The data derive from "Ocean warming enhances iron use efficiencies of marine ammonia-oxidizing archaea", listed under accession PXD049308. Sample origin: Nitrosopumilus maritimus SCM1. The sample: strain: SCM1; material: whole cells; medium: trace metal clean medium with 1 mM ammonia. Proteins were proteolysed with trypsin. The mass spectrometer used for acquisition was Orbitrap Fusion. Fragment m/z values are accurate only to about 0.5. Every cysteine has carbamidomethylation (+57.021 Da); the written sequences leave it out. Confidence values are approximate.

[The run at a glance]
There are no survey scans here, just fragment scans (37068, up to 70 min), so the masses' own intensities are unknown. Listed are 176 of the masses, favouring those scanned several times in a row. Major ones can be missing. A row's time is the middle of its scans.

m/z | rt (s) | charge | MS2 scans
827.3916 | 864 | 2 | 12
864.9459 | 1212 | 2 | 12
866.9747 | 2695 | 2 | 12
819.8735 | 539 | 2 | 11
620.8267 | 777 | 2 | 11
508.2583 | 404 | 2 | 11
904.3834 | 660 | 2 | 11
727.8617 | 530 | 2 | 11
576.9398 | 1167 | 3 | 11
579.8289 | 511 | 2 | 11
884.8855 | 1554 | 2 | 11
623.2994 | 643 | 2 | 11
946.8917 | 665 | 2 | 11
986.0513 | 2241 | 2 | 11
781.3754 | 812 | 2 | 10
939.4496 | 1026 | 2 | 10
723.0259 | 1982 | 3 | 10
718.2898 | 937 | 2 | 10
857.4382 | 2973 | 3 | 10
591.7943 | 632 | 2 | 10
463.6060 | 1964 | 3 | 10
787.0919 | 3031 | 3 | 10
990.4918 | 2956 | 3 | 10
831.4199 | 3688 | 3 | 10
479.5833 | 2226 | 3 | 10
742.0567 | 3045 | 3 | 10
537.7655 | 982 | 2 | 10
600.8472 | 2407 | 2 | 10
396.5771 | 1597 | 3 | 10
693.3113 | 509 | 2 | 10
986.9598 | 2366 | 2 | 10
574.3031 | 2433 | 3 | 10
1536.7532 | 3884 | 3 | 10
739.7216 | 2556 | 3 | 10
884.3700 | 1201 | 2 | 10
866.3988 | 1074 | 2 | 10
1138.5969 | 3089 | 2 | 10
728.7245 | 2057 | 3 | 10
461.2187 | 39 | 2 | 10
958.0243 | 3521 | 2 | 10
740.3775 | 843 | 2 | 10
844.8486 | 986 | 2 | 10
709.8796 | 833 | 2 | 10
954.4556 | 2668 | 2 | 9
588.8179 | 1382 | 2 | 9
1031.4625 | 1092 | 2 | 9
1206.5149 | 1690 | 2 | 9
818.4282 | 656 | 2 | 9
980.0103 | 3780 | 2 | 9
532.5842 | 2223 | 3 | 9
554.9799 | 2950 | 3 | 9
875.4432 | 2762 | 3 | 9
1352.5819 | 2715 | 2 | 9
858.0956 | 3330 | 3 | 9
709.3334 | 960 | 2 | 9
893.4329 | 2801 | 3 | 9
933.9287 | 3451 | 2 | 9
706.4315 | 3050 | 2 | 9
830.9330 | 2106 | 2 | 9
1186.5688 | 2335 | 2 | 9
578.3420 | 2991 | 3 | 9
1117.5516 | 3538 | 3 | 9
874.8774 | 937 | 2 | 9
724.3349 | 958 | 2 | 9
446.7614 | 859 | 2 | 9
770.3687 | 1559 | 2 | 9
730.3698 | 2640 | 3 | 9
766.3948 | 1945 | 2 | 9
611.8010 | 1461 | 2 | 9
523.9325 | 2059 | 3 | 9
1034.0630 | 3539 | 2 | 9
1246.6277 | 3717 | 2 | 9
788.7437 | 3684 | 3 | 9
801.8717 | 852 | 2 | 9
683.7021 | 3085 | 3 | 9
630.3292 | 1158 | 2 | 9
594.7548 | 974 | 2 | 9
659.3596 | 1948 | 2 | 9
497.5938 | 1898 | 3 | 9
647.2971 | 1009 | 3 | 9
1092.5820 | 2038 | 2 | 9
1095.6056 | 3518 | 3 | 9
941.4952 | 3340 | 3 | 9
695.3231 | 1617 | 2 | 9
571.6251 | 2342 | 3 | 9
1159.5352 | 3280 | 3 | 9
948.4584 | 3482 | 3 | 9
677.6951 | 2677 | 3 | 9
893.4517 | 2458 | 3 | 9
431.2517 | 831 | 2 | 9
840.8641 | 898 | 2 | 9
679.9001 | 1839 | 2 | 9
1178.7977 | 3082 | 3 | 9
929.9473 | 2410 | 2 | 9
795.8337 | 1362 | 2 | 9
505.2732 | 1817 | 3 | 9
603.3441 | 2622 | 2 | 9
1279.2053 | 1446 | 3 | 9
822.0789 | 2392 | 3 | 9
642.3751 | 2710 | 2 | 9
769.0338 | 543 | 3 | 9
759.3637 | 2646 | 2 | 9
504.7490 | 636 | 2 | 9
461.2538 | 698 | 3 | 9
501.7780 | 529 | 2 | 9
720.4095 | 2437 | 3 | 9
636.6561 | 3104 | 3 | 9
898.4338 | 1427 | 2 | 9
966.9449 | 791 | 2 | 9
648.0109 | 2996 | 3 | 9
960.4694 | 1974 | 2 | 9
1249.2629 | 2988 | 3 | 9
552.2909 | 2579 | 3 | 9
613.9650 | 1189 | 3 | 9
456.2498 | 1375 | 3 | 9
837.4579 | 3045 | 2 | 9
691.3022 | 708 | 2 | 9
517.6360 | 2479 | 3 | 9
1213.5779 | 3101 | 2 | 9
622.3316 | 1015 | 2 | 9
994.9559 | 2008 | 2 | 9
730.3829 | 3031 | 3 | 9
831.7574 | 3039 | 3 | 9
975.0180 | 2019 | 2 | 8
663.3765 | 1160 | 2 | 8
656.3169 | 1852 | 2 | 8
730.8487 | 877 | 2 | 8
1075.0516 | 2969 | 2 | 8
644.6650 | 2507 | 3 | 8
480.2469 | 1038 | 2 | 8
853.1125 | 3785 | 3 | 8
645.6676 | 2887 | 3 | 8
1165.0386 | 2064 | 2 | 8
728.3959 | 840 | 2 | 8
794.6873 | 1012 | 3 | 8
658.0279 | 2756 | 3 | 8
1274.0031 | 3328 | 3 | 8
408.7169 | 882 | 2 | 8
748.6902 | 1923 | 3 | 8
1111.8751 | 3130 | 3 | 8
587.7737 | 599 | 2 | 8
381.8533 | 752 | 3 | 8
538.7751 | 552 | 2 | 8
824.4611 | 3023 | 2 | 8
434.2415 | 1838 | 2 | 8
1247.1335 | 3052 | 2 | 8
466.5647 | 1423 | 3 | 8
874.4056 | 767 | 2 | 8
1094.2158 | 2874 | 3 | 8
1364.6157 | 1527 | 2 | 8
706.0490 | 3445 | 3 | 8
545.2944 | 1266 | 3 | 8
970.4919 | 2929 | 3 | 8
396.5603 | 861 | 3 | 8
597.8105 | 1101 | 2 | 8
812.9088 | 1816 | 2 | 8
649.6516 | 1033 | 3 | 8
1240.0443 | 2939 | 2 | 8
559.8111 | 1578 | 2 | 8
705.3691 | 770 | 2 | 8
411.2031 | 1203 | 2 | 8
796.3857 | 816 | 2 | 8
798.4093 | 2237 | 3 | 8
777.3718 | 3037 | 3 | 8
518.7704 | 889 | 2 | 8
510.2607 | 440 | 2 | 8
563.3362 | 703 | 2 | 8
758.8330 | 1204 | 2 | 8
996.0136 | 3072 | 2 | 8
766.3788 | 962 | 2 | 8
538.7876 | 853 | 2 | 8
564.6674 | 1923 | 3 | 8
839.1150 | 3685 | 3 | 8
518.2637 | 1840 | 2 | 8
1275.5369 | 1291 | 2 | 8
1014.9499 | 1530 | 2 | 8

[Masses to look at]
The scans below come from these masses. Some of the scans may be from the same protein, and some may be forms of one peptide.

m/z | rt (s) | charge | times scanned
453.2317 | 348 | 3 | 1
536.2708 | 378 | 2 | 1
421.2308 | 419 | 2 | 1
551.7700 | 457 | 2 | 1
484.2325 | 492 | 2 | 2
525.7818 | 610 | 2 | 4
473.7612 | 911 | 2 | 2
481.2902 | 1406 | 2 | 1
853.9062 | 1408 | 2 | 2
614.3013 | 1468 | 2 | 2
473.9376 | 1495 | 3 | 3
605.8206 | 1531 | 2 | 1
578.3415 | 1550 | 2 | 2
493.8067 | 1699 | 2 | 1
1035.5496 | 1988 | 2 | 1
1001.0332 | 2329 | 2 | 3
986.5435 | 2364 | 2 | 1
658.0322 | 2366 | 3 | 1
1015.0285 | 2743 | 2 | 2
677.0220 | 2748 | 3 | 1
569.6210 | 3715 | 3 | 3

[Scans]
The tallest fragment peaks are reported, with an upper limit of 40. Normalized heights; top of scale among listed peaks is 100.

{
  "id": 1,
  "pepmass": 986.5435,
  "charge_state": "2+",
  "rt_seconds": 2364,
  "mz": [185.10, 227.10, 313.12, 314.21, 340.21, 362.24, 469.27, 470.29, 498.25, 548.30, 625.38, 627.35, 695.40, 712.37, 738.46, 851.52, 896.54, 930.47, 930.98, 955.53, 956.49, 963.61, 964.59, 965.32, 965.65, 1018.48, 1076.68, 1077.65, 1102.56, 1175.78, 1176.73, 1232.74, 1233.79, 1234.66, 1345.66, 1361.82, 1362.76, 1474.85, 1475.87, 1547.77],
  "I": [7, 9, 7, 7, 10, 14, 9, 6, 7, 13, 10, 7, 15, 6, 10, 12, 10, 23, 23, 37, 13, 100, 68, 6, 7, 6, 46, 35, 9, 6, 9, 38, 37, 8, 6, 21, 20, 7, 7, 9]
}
Fragment annotation: b2 (185.10), b5 (498.25), a7 (712.37), b9 (896.54), y18++ (930.47), y9 (963.61), y9 13C (964.59), y10 (1076.68), y10 13C (1077.65), y11 (1175.78), y12 (1232.74), y13 (1361.82), y13 13C (1362.76), y14 (1474.85), y14 13C (1475.87)
Candidate: IASPELEGVLPGSTLYVAR
Reliability: 0.90

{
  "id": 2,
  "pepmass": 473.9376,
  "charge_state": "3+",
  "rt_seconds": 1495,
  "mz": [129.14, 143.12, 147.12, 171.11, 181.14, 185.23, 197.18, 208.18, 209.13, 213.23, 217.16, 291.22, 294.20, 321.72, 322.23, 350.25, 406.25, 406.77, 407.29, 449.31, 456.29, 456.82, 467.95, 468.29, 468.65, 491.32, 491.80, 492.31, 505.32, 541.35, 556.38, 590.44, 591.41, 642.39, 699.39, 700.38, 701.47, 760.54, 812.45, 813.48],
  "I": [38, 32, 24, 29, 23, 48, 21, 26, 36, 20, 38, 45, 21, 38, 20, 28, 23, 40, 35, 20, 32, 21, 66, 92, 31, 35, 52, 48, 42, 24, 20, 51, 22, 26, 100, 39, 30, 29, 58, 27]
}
Fragment annotation: y1-H2O (129.14), y1 (147.12), b2-H2O (208.18), y3 (291.22), y6++ (321.72), y7++ (350.25), y4 (406.25), y8++ (406.77), b9-H2O++ (449.31), y9++ (456.29), p-H2O+++ (468.29), y10++ (491.80), y5 (505.32), y11++ (541.35), b11-H2O++ (556.38), b6-H2O (590.44), y6 (642.39), y7 (699.39), y7 13C (700.38), b8-H2O (760.54), y8 (812.45), y8 13C (813.48)
Candidate: QPIVAVLGHVDSGK
Reliability: 0.99

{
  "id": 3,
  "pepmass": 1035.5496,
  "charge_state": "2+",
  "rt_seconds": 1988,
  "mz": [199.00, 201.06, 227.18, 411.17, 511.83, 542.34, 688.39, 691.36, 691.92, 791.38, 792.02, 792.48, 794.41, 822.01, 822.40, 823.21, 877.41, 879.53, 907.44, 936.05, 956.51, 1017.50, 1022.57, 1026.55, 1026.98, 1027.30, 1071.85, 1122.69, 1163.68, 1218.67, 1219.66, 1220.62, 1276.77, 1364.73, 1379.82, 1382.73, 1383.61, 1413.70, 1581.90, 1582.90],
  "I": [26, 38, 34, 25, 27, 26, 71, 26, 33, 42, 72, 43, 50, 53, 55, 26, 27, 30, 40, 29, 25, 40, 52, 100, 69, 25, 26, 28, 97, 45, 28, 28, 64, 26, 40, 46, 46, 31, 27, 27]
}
Fragment annotation: b2 (201.06), b5-NH3 (411.17), y6 (688.39), b14++ (691.92), b8 (794.41), y15++ (822.40), a9 (879.53), b9 (907.44), b11-H2O (1017.50), p-H2O++ (1026.55), b12 (1122.69), y11 (1163.68), y12 (1276.77), b14-H2O (1364.73), b14 (1382.73), b14 13C (1383.61), y13 (1413.70)
Candidate: EAGGITQHIGASFLPTETIK
Reliability: 0.90

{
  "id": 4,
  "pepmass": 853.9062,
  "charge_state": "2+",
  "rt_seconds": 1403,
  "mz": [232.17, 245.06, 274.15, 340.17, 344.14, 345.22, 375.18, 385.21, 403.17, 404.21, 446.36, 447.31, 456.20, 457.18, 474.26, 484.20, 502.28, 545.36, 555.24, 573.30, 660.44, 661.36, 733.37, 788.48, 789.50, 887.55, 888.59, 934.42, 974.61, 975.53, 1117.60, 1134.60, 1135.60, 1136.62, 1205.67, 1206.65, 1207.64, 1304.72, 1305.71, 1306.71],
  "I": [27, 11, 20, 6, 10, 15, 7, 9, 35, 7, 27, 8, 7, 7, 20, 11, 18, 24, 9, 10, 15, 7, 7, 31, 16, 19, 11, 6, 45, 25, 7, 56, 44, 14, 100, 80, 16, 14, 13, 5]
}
Fragment annotation: y2 (232.17), b3 (274.15), y3 (345.22), a4 (375.18), b4-H2O (385.21), b4 (403.17), b4 13C (404.21), y4 (446.36), y4 13C (447.31), a5 (474.26), b5-H2O (484.20), b5 (502.28), y5 (545.36), b6-H2O (555.24), b6 (573.30), y6 (660.44), y6 13C (661.36), b7 (733.37), y7 (788.48), y7 13C (789.50), y8 (887.55), y8 13C (888.59), y9 (974.61), y9 13C (975.53), y10-NH3 (1117.60), y10 (1134.60), y10 13C (1135.60), y11 (1205.67), y11 13C (1206.65), y12 (1304.72), y12 13C (1305.71)
Candidate: TGDEVACSVQDVTIGR
Reliability: 0.99

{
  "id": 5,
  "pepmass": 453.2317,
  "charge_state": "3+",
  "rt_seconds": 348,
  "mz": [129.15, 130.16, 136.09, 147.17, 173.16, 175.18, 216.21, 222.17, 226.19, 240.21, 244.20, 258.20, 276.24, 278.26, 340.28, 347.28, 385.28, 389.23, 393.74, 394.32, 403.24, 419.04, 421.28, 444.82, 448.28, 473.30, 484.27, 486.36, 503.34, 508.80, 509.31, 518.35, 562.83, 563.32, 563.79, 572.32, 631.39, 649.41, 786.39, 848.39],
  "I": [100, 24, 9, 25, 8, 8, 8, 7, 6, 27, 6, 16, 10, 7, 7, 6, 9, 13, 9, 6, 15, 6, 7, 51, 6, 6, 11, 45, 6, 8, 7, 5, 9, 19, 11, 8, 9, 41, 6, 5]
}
Fragment annotation: y1-H2O (129.15), y1 (147.17), b2 (216.21), y2 (278.26), y6++ (393.74), b4 (473.30), b8++ (484.27), y4-NH3 (503.34), y9-H2O++ (562.83), b5 (572.32), y5-H2O (631.39), y5 (649.41), y6 (786.39)
Candidate: SKQEVHEEIMK
Reliability: 0.99

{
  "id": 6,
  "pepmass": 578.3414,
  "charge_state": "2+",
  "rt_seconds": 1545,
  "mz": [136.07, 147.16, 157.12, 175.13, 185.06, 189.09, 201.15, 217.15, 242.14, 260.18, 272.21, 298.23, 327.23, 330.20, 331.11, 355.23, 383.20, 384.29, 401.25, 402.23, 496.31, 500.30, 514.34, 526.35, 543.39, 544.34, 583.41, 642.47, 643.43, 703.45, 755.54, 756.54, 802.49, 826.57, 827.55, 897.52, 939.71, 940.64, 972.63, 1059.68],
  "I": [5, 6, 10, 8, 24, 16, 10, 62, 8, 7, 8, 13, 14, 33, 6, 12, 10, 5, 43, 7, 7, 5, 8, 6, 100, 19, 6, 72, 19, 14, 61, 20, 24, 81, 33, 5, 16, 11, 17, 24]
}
Fragment annotation: y1-H2O (157.12), y1 (175.13), a2 (189.09), b2 (217.15), y5++ (272.21), b3 (330.20), b4-H2O (383.20), b4 (401.25), b4 13C (402.23), b5-H2O (496.31), b5 (514.34), y5-NH3 (526.35), y5 (543.39), y5 13C (544.34), y6 (642.47), y6 13C (643.43), y7 (755.54), y7 13C (756.54), y8 (826.57), y8 13C (827.55), y9 (939.71), y9 13C (940.64)
Candidate: SEIAIVPISAR
Reliability: 0.99

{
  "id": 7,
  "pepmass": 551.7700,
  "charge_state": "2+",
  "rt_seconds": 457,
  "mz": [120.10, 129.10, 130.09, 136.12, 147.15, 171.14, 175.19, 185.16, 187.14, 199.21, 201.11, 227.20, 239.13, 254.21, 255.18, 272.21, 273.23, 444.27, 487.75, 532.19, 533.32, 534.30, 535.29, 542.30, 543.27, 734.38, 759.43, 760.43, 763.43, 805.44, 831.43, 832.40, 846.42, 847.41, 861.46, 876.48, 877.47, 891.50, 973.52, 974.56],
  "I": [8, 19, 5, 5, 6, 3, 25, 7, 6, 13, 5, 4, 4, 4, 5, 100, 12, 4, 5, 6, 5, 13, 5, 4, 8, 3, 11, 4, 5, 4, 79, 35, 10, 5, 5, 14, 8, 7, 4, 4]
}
Fragment annotation: y1 (175.19), b2 (185.16), y2-H2O (254.21), y2-NH3 (255.18), y2 or a3 (272.21), b5-H2O (542.30), b7 (831.43), b7 13C (832.40)
Candidate: ALDEMRDPR
Reliability: 0.99

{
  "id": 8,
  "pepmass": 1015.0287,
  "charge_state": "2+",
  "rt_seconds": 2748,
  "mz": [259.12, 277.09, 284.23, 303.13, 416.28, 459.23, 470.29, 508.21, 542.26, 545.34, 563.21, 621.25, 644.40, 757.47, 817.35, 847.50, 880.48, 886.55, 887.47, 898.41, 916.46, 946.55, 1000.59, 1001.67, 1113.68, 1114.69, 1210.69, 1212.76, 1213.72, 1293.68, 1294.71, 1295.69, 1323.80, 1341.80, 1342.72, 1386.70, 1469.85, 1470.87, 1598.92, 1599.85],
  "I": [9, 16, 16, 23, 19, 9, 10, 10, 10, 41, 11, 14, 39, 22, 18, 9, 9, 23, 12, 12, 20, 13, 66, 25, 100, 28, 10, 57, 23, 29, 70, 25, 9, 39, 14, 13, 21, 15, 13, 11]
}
Fragment annotation: b3-H2O (284.23), y2 (303.13), y3 (416.28), b5-H2O (542.26), y4 (545.34), y5 (644.40), y6 (757.47), b7 (817.35), y7 (886.55), y7 13C (887.47), b8-H2O (898.41), b8 (916.46), y8 (1000.59), y8 13C (1001.67), y9 (1113.68), y9 13C (1114.69), y10 (1212.76), y10 13C (1213.72), y11-H2O (1323.80), y11 (1341.80), y11 13C (1342.72), y12 (1469.85), y12 13C (1470.87), y13 (1598.92), y13 13C (1599.85)
Candidate: LSTEEQEVLNEIVEIQR
Reliability: 0.99

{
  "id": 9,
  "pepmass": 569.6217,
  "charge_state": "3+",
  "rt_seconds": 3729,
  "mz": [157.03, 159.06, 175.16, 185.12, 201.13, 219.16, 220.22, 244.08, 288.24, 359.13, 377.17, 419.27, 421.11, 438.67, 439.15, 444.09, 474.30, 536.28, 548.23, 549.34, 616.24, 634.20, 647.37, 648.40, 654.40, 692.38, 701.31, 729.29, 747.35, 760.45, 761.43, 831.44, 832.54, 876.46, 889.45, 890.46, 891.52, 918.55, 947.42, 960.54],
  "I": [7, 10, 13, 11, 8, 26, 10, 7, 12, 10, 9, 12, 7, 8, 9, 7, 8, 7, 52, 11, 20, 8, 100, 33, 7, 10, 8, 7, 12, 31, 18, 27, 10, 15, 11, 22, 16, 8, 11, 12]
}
Fragment annotation: y1-H2O (157.03), y1 (175.16), y2 (288.24), b3-H2O (359.13), b3 (377.17), y3 (419.27), b8++ (439.15), b9++ (474.30), y4 (548.23), y4 13C (549.34), b6-H2O (616.24), b6 (634.20), y5 (647.37), y5 13C (648.40), b13-H2O++ (701.31), b7-H2O (729.29), b7 (747.35), y6 (760.45), y6 13C (761.43), y7 (831.44), y7 13C (832.54), b8 (876.46), b9 (947.42), y8 (960.54)
Candidate: CDTIGSLEAIVEMLR
Reliability: 0.99

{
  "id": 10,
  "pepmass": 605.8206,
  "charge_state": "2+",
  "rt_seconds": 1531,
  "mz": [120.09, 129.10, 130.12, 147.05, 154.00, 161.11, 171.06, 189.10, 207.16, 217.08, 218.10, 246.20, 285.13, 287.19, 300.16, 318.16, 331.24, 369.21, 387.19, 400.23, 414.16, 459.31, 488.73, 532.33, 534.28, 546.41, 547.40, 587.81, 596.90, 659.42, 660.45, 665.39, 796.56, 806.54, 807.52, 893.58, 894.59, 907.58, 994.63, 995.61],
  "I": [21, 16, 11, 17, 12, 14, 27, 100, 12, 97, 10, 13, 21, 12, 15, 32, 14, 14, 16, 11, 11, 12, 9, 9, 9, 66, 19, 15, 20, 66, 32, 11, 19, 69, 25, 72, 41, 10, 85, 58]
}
Fragment annotation: Imm-F (120.09), y1-H2O (129.10), y1 (147.05), a2 (189.10), b2 (217.08), b3-H2O (300.16), b3 (318.16), y3 (331.24), b4-H2O (387.19), y4 (459.31), b5-H2O (534.28), y5 (546.41), y5 13C (547.40), p-H2O++ (596.90), y6 (659.42), y6 13C (660.45), b6 (665.39), y7 (806.54), y7 13C (807.52), y8 (893.58), y8 13C (894.59), y9 (994.63), y9 13C (995.61)
Candidate: SETSFISQAIK
Reliability: 0.98

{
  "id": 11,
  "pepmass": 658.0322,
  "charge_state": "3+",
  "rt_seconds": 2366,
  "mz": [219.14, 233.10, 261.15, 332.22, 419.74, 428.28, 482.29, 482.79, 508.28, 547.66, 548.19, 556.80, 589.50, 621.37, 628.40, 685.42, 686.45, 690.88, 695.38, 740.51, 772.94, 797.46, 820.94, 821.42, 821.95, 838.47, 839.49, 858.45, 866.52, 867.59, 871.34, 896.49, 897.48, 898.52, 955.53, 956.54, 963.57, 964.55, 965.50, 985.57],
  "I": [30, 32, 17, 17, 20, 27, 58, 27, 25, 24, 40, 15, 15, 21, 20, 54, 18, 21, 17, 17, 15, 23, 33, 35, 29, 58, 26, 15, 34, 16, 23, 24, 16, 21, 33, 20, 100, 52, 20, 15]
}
Fragment annotation: y9++ (482.29), y4 (508.28), y5 (621.37), b7 (740.51), b8 (797.46), y8 (866.52), y8 13C (867.59), b9 (896.49), b9 13C (897.48), y9 (963.57), y9 13C (964.55)
Candidate: IASPELEGVLPGSTLYVAR
Reliability: 0.90

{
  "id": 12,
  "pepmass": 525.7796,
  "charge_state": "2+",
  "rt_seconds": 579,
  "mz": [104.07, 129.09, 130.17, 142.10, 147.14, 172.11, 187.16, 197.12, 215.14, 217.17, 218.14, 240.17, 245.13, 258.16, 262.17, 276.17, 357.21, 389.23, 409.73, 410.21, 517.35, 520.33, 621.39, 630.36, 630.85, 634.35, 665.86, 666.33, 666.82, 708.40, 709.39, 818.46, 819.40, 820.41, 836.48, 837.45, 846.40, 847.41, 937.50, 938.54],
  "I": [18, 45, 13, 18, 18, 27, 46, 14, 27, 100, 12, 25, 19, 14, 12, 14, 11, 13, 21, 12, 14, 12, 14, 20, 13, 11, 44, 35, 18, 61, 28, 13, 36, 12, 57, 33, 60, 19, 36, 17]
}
Fragment annotation: Imm-M (104.07), y1-H2O (129.09), y1 (147.14), a2 (187.16), b2-H2O (197.12), b2 (215.14), y2-H2O (258.16), y2 (276.17), y3 (389.23), y4 (520.33), y5 (621.39), a6 (634.35), y6 (708.40), y6 13C (709.39), y7-H2O (818.46), y7-NH3 (819.40), y7-NH3 13C (820.41), y7 (836.48), y7 13C (837.45), y8 (937.50), y8 13C (938.54)
Candidate: LTQSTMLEK
Reliability: 0.99

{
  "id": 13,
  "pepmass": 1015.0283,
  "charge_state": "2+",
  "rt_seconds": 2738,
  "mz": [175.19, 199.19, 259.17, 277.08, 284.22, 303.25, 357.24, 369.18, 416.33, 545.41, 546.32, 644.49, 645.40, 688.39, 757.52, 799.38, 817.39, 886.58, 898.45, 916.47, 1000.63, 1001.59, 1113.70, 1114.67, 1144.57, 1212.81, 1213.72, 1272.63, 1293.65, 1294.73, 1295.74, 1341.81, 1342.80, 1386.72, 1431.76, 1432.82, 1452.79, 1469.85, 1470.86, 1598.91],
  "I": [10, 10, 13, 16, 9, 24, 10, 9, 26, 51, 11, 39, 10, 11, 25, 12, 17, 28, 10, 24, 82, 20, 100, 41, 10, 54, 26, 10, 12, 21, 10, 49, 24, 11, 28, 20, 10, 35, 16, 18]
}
Same precursor as scan 8 and at about the same time. Shared peaks include that scan's y6, y7, y8, y9, y10, y11, y12 and y13.
Fragment annotation: y1 (175.19), b3-H2O (284.22), y2 (303.25), y3 (416.33), y4 (545.41), y4 13C (546.32), y5 (644.49), y5 13C (645.40), b6 (688.39), y6 (757.52), b7-H2O (799.38), b7 (817.39), y7 (886.58), b8-H2O (898.45), b8 (916.47), y8 (1000.63), y8 13C (1001.59), y9 (1113.70), y9 13C (1114.67), y10 (1212.81), y10 13C (1213.72), b11 (1272.63), y11 (1341.81), y11 13C (1342.80), y12-NH3 (1452.79), y12 (1469.85), y12 13C (1470.86), y13 (1598.91)
Candidate: LSTEEQEVLNEIVEIQR
Reliability: 0.99

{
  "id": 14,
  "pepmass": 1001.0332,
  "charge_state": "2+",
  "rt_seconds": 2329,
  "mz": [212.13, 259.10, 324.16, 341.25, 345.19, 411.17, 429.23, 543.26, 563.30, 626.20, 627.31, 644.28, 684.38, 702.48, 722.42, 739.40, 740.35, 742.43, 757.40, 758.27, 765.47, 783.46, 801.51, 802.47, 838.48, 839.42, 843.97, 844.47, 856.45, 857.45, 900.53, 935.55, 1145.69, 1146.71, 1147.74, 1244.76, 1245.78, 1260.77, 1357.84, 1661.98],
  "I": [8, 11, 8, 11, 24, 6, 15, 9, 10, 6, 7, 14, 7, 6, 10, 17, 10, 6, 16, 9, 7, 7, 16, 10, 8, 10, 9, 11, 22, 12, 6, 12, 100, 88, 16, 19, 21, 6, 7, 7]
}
Fragment annotation: b2 (212.13), b3-NH3 (324.16), b3 (341.25), y3 (345.19), b4-NH3 (411.17), b5 (543.26), b6-H2O (626.20), b6-NH3 (627.31), b6 (644.28), b7-H2O (739.40), b7 (757.40), b7 13C (758.27), y7 (765.47), b8-H2O (838.48), b8-NH3 (839.42), b8 (856.45), b8 13C (857.45), y9 (935.55), y11 (1145.69), y11 13C (1146.71), y12 (1244.76), y13 (1357.84)
Candidate: NPESDTLVPIGLGTYVPTK
Reliability: 0.99

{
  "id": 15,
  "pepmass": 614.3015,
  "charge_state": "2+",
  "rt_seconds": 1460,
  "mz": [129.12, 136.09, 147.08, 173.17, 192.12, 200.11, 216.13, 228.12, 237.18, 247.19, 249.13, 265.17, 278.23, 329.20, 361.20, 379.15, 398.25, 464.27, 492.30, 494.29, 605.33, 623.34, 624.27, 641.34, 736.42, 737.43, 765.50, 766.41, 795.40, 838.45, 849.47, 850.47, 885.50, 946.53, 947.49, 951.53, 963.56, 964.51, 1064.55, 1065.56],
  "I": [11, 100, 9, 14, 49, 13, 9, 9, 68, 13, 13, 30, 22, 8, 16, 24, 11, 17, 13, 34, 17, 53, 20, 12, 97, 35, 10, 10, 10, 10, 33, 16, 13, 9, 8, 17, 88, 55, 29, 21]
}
Fragment annotation: y1-H2O (129.12), y1 (147.08), a2 (237.18), b2-H2O (247.19), b2 (265.17), y2 (278.23), b3-H2O (361.20), b3 (379.15), a4 (464.27), b4 (492.30), y4 (494.29), y5 (623.34), y5 13C (624.27), y6 (736.42), y6 13C (737.43), y7 (849.47), y7 13C (850.47), y8-NH3 (946.53), y8 (963.56), y8 13C (964.51), y9 (1064.55), y9 13C (1065.56)
Candidate: YTNLIESEMK
Reliability: 0.99

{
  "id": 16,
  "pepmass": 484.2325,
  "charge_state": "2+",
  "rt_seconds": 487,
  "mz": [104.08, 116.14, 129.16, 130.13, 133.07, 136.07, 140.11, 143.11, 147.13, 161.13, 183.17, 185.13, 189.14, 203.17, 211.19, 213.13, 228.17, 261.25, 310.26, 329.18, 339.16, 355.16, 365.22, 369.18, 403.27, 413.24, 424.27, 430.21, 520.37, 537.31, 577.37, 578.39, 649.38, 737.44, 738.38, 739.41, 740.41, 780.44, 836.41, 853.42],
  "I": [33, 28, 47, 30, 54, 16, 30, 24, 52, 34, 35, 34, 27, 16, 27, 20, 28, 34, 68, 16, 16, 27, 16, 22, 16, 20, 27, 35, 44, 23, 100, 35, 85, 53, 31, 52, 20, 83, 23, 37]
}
Fragment annotation: y1-H2O (129.16), Imm-Y (136.07), y1 (147.13), a2 (203.17), b2-H2O (213.13), y2 (310.26), y6++ (369.18), b4-H2O (430.21), y4 (520.37), y5 (577.37), y5 13C (578.39), y6 (737.44), y6 13C (738.38)
Candidate: ETCGPLYK
Reliability: 0.99

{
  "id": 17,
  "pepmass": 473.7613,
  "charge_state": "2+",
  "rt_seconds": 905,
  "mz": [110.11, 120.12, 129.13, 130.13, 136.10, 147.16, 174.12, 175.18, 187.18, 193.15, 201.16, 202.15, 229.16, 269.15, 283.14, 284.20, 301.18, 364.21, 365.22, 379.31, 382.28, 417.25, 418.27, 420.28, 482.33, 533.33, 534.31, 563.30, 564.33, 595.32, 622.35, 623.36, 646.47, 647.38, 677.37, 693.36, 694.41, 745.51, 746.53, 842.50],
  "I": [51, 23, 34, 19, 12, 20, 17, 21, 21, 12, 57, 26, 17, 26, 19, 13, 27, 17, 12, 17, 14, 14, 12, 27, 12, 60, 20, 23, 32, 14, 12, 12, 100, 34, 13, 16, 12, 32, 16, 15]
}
Fragment annotation: a2 (174.12), y1 (175.18), b2 (202.15), b3-H2O (283.14), b3 (301.18), y3 (420.28), y4 (533.33), y4 13C (534.31), y5 (646.47), y5 13C (647.38), y6 (745.51), y6 13C (746.53)
Candidate: NSVLIMNR
Reliability: 0.99

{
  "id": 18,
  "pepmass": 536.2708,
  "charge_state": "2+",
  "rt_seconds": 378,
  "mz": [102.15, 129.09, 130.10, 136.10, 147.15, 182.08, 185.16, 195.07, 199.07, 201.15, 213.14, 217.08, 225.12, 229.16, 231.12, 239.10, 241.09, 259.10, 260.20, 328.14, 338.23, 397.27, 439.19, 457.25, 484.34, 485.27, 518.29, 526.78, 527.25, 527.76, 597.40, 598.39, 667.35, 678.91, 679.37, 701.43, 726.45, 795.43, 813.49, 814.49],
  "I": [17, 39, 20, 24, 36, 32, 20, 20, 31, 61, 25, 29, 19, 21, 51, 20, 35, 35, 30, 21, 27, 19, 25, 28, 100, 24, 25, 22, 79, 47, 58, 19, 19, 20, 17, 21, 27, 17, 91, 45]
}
Fragment annotation: a1 (102.15), y1-H2O (129.09), y1 (147.15), a2 (231.12), b2-H2O (241.09), b2 (259.10), y2 (260.20), b3-H2O (328.14), y3 (397.27), b4-H2O (457.25), y4 (484.34), y4 13C (485.27), p-H2O++ (527.25), y5 (597.40), y5 13C (598.39), y6 (726.45), y7-H2O (795.43), y7 (813.49), y7 13C (814.49)
Candidate: EESEISHIK
Reliability: 0.99

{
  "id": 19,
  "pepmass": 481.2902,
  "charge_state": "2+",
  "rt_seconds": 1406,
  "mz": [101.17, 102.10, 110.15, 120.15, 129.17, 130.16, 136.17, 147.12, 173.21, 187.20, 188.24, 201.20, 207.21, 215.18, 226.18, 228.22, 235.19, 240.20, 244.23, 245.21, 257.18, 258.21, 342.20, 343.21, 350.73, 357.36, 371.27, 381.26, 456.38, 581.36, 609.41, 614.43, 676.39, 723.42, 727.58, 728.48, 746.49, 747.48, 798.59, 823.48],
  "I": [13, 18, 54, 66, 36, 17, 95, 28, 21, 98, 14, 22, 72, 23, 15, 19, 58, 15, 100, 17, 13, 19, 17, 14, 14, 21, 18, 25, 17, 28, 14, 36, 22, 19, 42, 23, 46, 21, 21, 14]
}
Fragment annotation: y1-H2O (129.17), y1 (147.12), a2 (207.21), y2-H2O (226.18), b2 (235.19), y2 (244.23), y3 (357.36), y4 (456.38), y6 (614.43), y7 (727.58), y7 13C (728.48), y8 (798.59)
Candidate: YALGTVIPK
Reliability: 0.99

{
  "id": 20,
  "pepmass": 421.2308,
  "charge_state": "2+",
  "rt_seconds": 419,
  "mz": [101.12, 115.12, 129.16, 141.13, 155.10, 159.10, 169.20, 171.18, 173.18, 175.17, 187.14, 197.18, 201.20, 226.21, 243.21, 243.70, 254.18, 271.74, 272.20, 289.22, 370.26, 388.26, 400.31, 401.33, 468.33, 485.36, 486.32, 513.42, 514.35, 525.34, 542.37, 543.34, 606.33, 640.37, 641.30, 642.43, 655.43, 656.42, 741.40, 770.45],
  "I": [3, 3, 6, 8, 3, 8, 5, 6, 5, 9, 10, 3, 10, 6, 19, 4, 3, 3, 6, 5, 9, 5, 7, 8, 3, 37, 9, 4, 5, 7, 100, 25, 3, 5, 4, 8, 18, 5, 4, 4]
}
Fragment annotation: a2 (159.10), b2-H2O (169.20), y1 (175.17), b2 (187.14), y4++ (243.21), y5++ (271.74), y2 (289.22), y3-H2O (370.26), y3 (388.26), y4-NH3 (468.33), y4 (485.36), y4 13C (486.32), y5 (542.37), y5 13C (543.34), y6 (655.43), y6 13C (656.42), y7 (770.45)
Candidate: ADIGPVNR
Reliability: 0.99

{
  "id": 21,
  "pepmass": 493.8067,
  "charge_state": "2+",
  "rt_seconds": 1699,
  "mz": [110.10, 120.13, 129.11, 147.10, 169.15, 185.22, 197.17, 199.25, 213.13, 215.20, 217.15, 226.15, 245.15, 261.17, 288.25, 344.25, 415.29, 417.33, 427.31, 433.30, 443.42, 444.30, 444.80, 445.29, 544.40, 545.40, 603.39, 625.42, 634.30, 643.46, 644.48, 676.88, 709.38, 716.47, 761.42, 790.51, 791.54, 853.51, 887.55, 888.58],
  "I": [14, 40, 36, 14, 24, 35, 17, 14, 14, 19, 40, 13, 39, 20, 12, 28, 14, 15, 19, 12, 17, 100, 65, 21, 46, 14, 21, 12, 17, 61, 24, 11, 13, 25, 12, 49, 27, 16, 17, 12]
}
Fragment annotation: Imm-F (120.13), y1-H2O (129.11), y1 (147.10), a2 (169.15), b2 (197.17), y2 (261.17), b3 (344.25), a4 (415.29), y4-H2O (427.31), b4 (443.42), y8++ (444.30), y4 (445.29), y5 (544.40), y5 13C (545.40), y6-H2O (625.42), y6 (643.46), y6 13C (644.48), y7 (790.51), y7 13C (791.54), y8 (887.55), y8 13C (888.58)
Candidate: VPFVVALNK
Reliability: 0.99

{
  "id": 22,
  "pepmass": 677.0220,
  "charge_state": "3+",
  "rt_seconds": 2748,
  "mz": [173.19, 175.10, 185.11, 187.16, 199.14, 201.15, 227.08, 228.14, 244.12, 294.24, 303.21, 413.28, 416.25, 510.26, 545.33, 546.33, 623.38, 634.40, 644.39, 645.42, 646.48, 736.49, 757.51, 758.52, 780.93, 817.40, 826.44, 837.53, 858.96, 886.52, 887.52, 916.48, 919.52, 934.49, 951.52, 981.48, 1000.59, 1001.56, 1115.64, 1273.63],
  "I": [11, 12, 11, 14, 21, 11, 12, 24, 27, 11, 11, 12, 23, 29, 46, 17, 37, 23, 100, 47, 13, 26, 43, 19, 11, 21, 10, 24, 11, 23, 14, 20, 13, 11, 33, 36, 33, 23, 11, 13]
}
The same neutral mass as scan 8, at another charge and at about the same time. Shared peaks include scan 8's b8, y2, y3, y4, y5, y6, y7 and y8.
Fragment annotation: a2 (173.19), y1 (175.10), b2 (201.15), y2 (303.21), b4-H2O (413.28), y3 (416.25), y4 (545.33), y4 13C (546.33), y5 (644.39), y5 13C (645.42), y6 (757.51), y6 13C (758.52), b7 (817.40), y7 (886.52), y7 13C (887.52), b8 (916.48), y8 (1000.59), y8 13C (1001.56)
Candidate: LSTEEQEVLNEIVEIQR
Reliability: 0.99

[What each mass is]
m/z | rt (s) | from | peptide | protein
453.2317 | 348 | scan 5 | SKQEVHEEIMK | tmk
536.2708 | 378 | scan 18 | EESEISHIK | infB
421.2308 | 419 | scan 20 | ADIGPVNR | infB
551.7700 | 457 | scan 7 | ALDEMRDPR | infB
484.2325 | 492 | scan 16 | ETCGPLYK | infB
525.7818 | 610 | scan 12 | LTQSTMLEK | tmk
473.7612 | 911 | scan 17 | NSVLIMNR | tmk
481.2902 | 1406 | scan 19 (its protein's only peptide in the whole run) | YALGTVIPK | dtdA (rests on one peptide)
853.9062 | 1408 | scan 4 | TGDEVACSVQDVTIGR | infB
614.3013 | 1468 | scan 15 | YTNLIESEMK | infB
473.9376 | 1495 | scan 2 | QPIVAVLGHVDSGK | infB
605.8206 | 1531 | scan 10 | SETSFISQAIK | infB
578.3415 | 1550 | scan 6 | SEIAIVPISAR | infB
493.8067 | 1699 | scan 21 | VPFVVALNK | infB
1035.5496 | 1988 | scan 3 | EAGGITQHIGASFLPTETIK | infB
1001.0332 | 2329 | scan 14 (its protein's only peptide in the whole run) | NPESDTLVPIGLGTYVPTK | pfdA (rests on one peptide)
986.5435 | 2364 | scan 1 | IASPELEGVLPGSTLYVAR | infB
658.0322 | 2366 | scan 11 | IASPELEGVLPGSTLYVAR | infB
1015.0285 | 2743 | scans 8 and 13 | LSTEEQEVLNEIVEIQR | infB
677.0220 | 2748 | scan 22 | LSTEEQEVLNEIVEIQR | infB
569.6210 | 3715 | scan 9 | CDTIGSLEAIVEMLR | infB

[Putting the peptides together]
- Scans 1, 2, 3, 4, 6, 7, 8, 9, 10, 11, 13, 15, 16, 18, 20, 21 and 22: 14 peptides of Probable translation initiation factor IF-2 (infB, A9A2Z7). These scans cover residues 5-18, 34-61, 124-132, 142-152, 191-201, 285-293, 310-328, 336-345, 360-374, 383-390, 422-430, 526-541 and 569-585 of its 593 residues.
- Scans 5, 12 and 17: 3 peptides of Probable thymidylate kinase (tmk, A9A2S6). These scans cover residues 14-22, 84-91 and 175-185 of its 193 residues.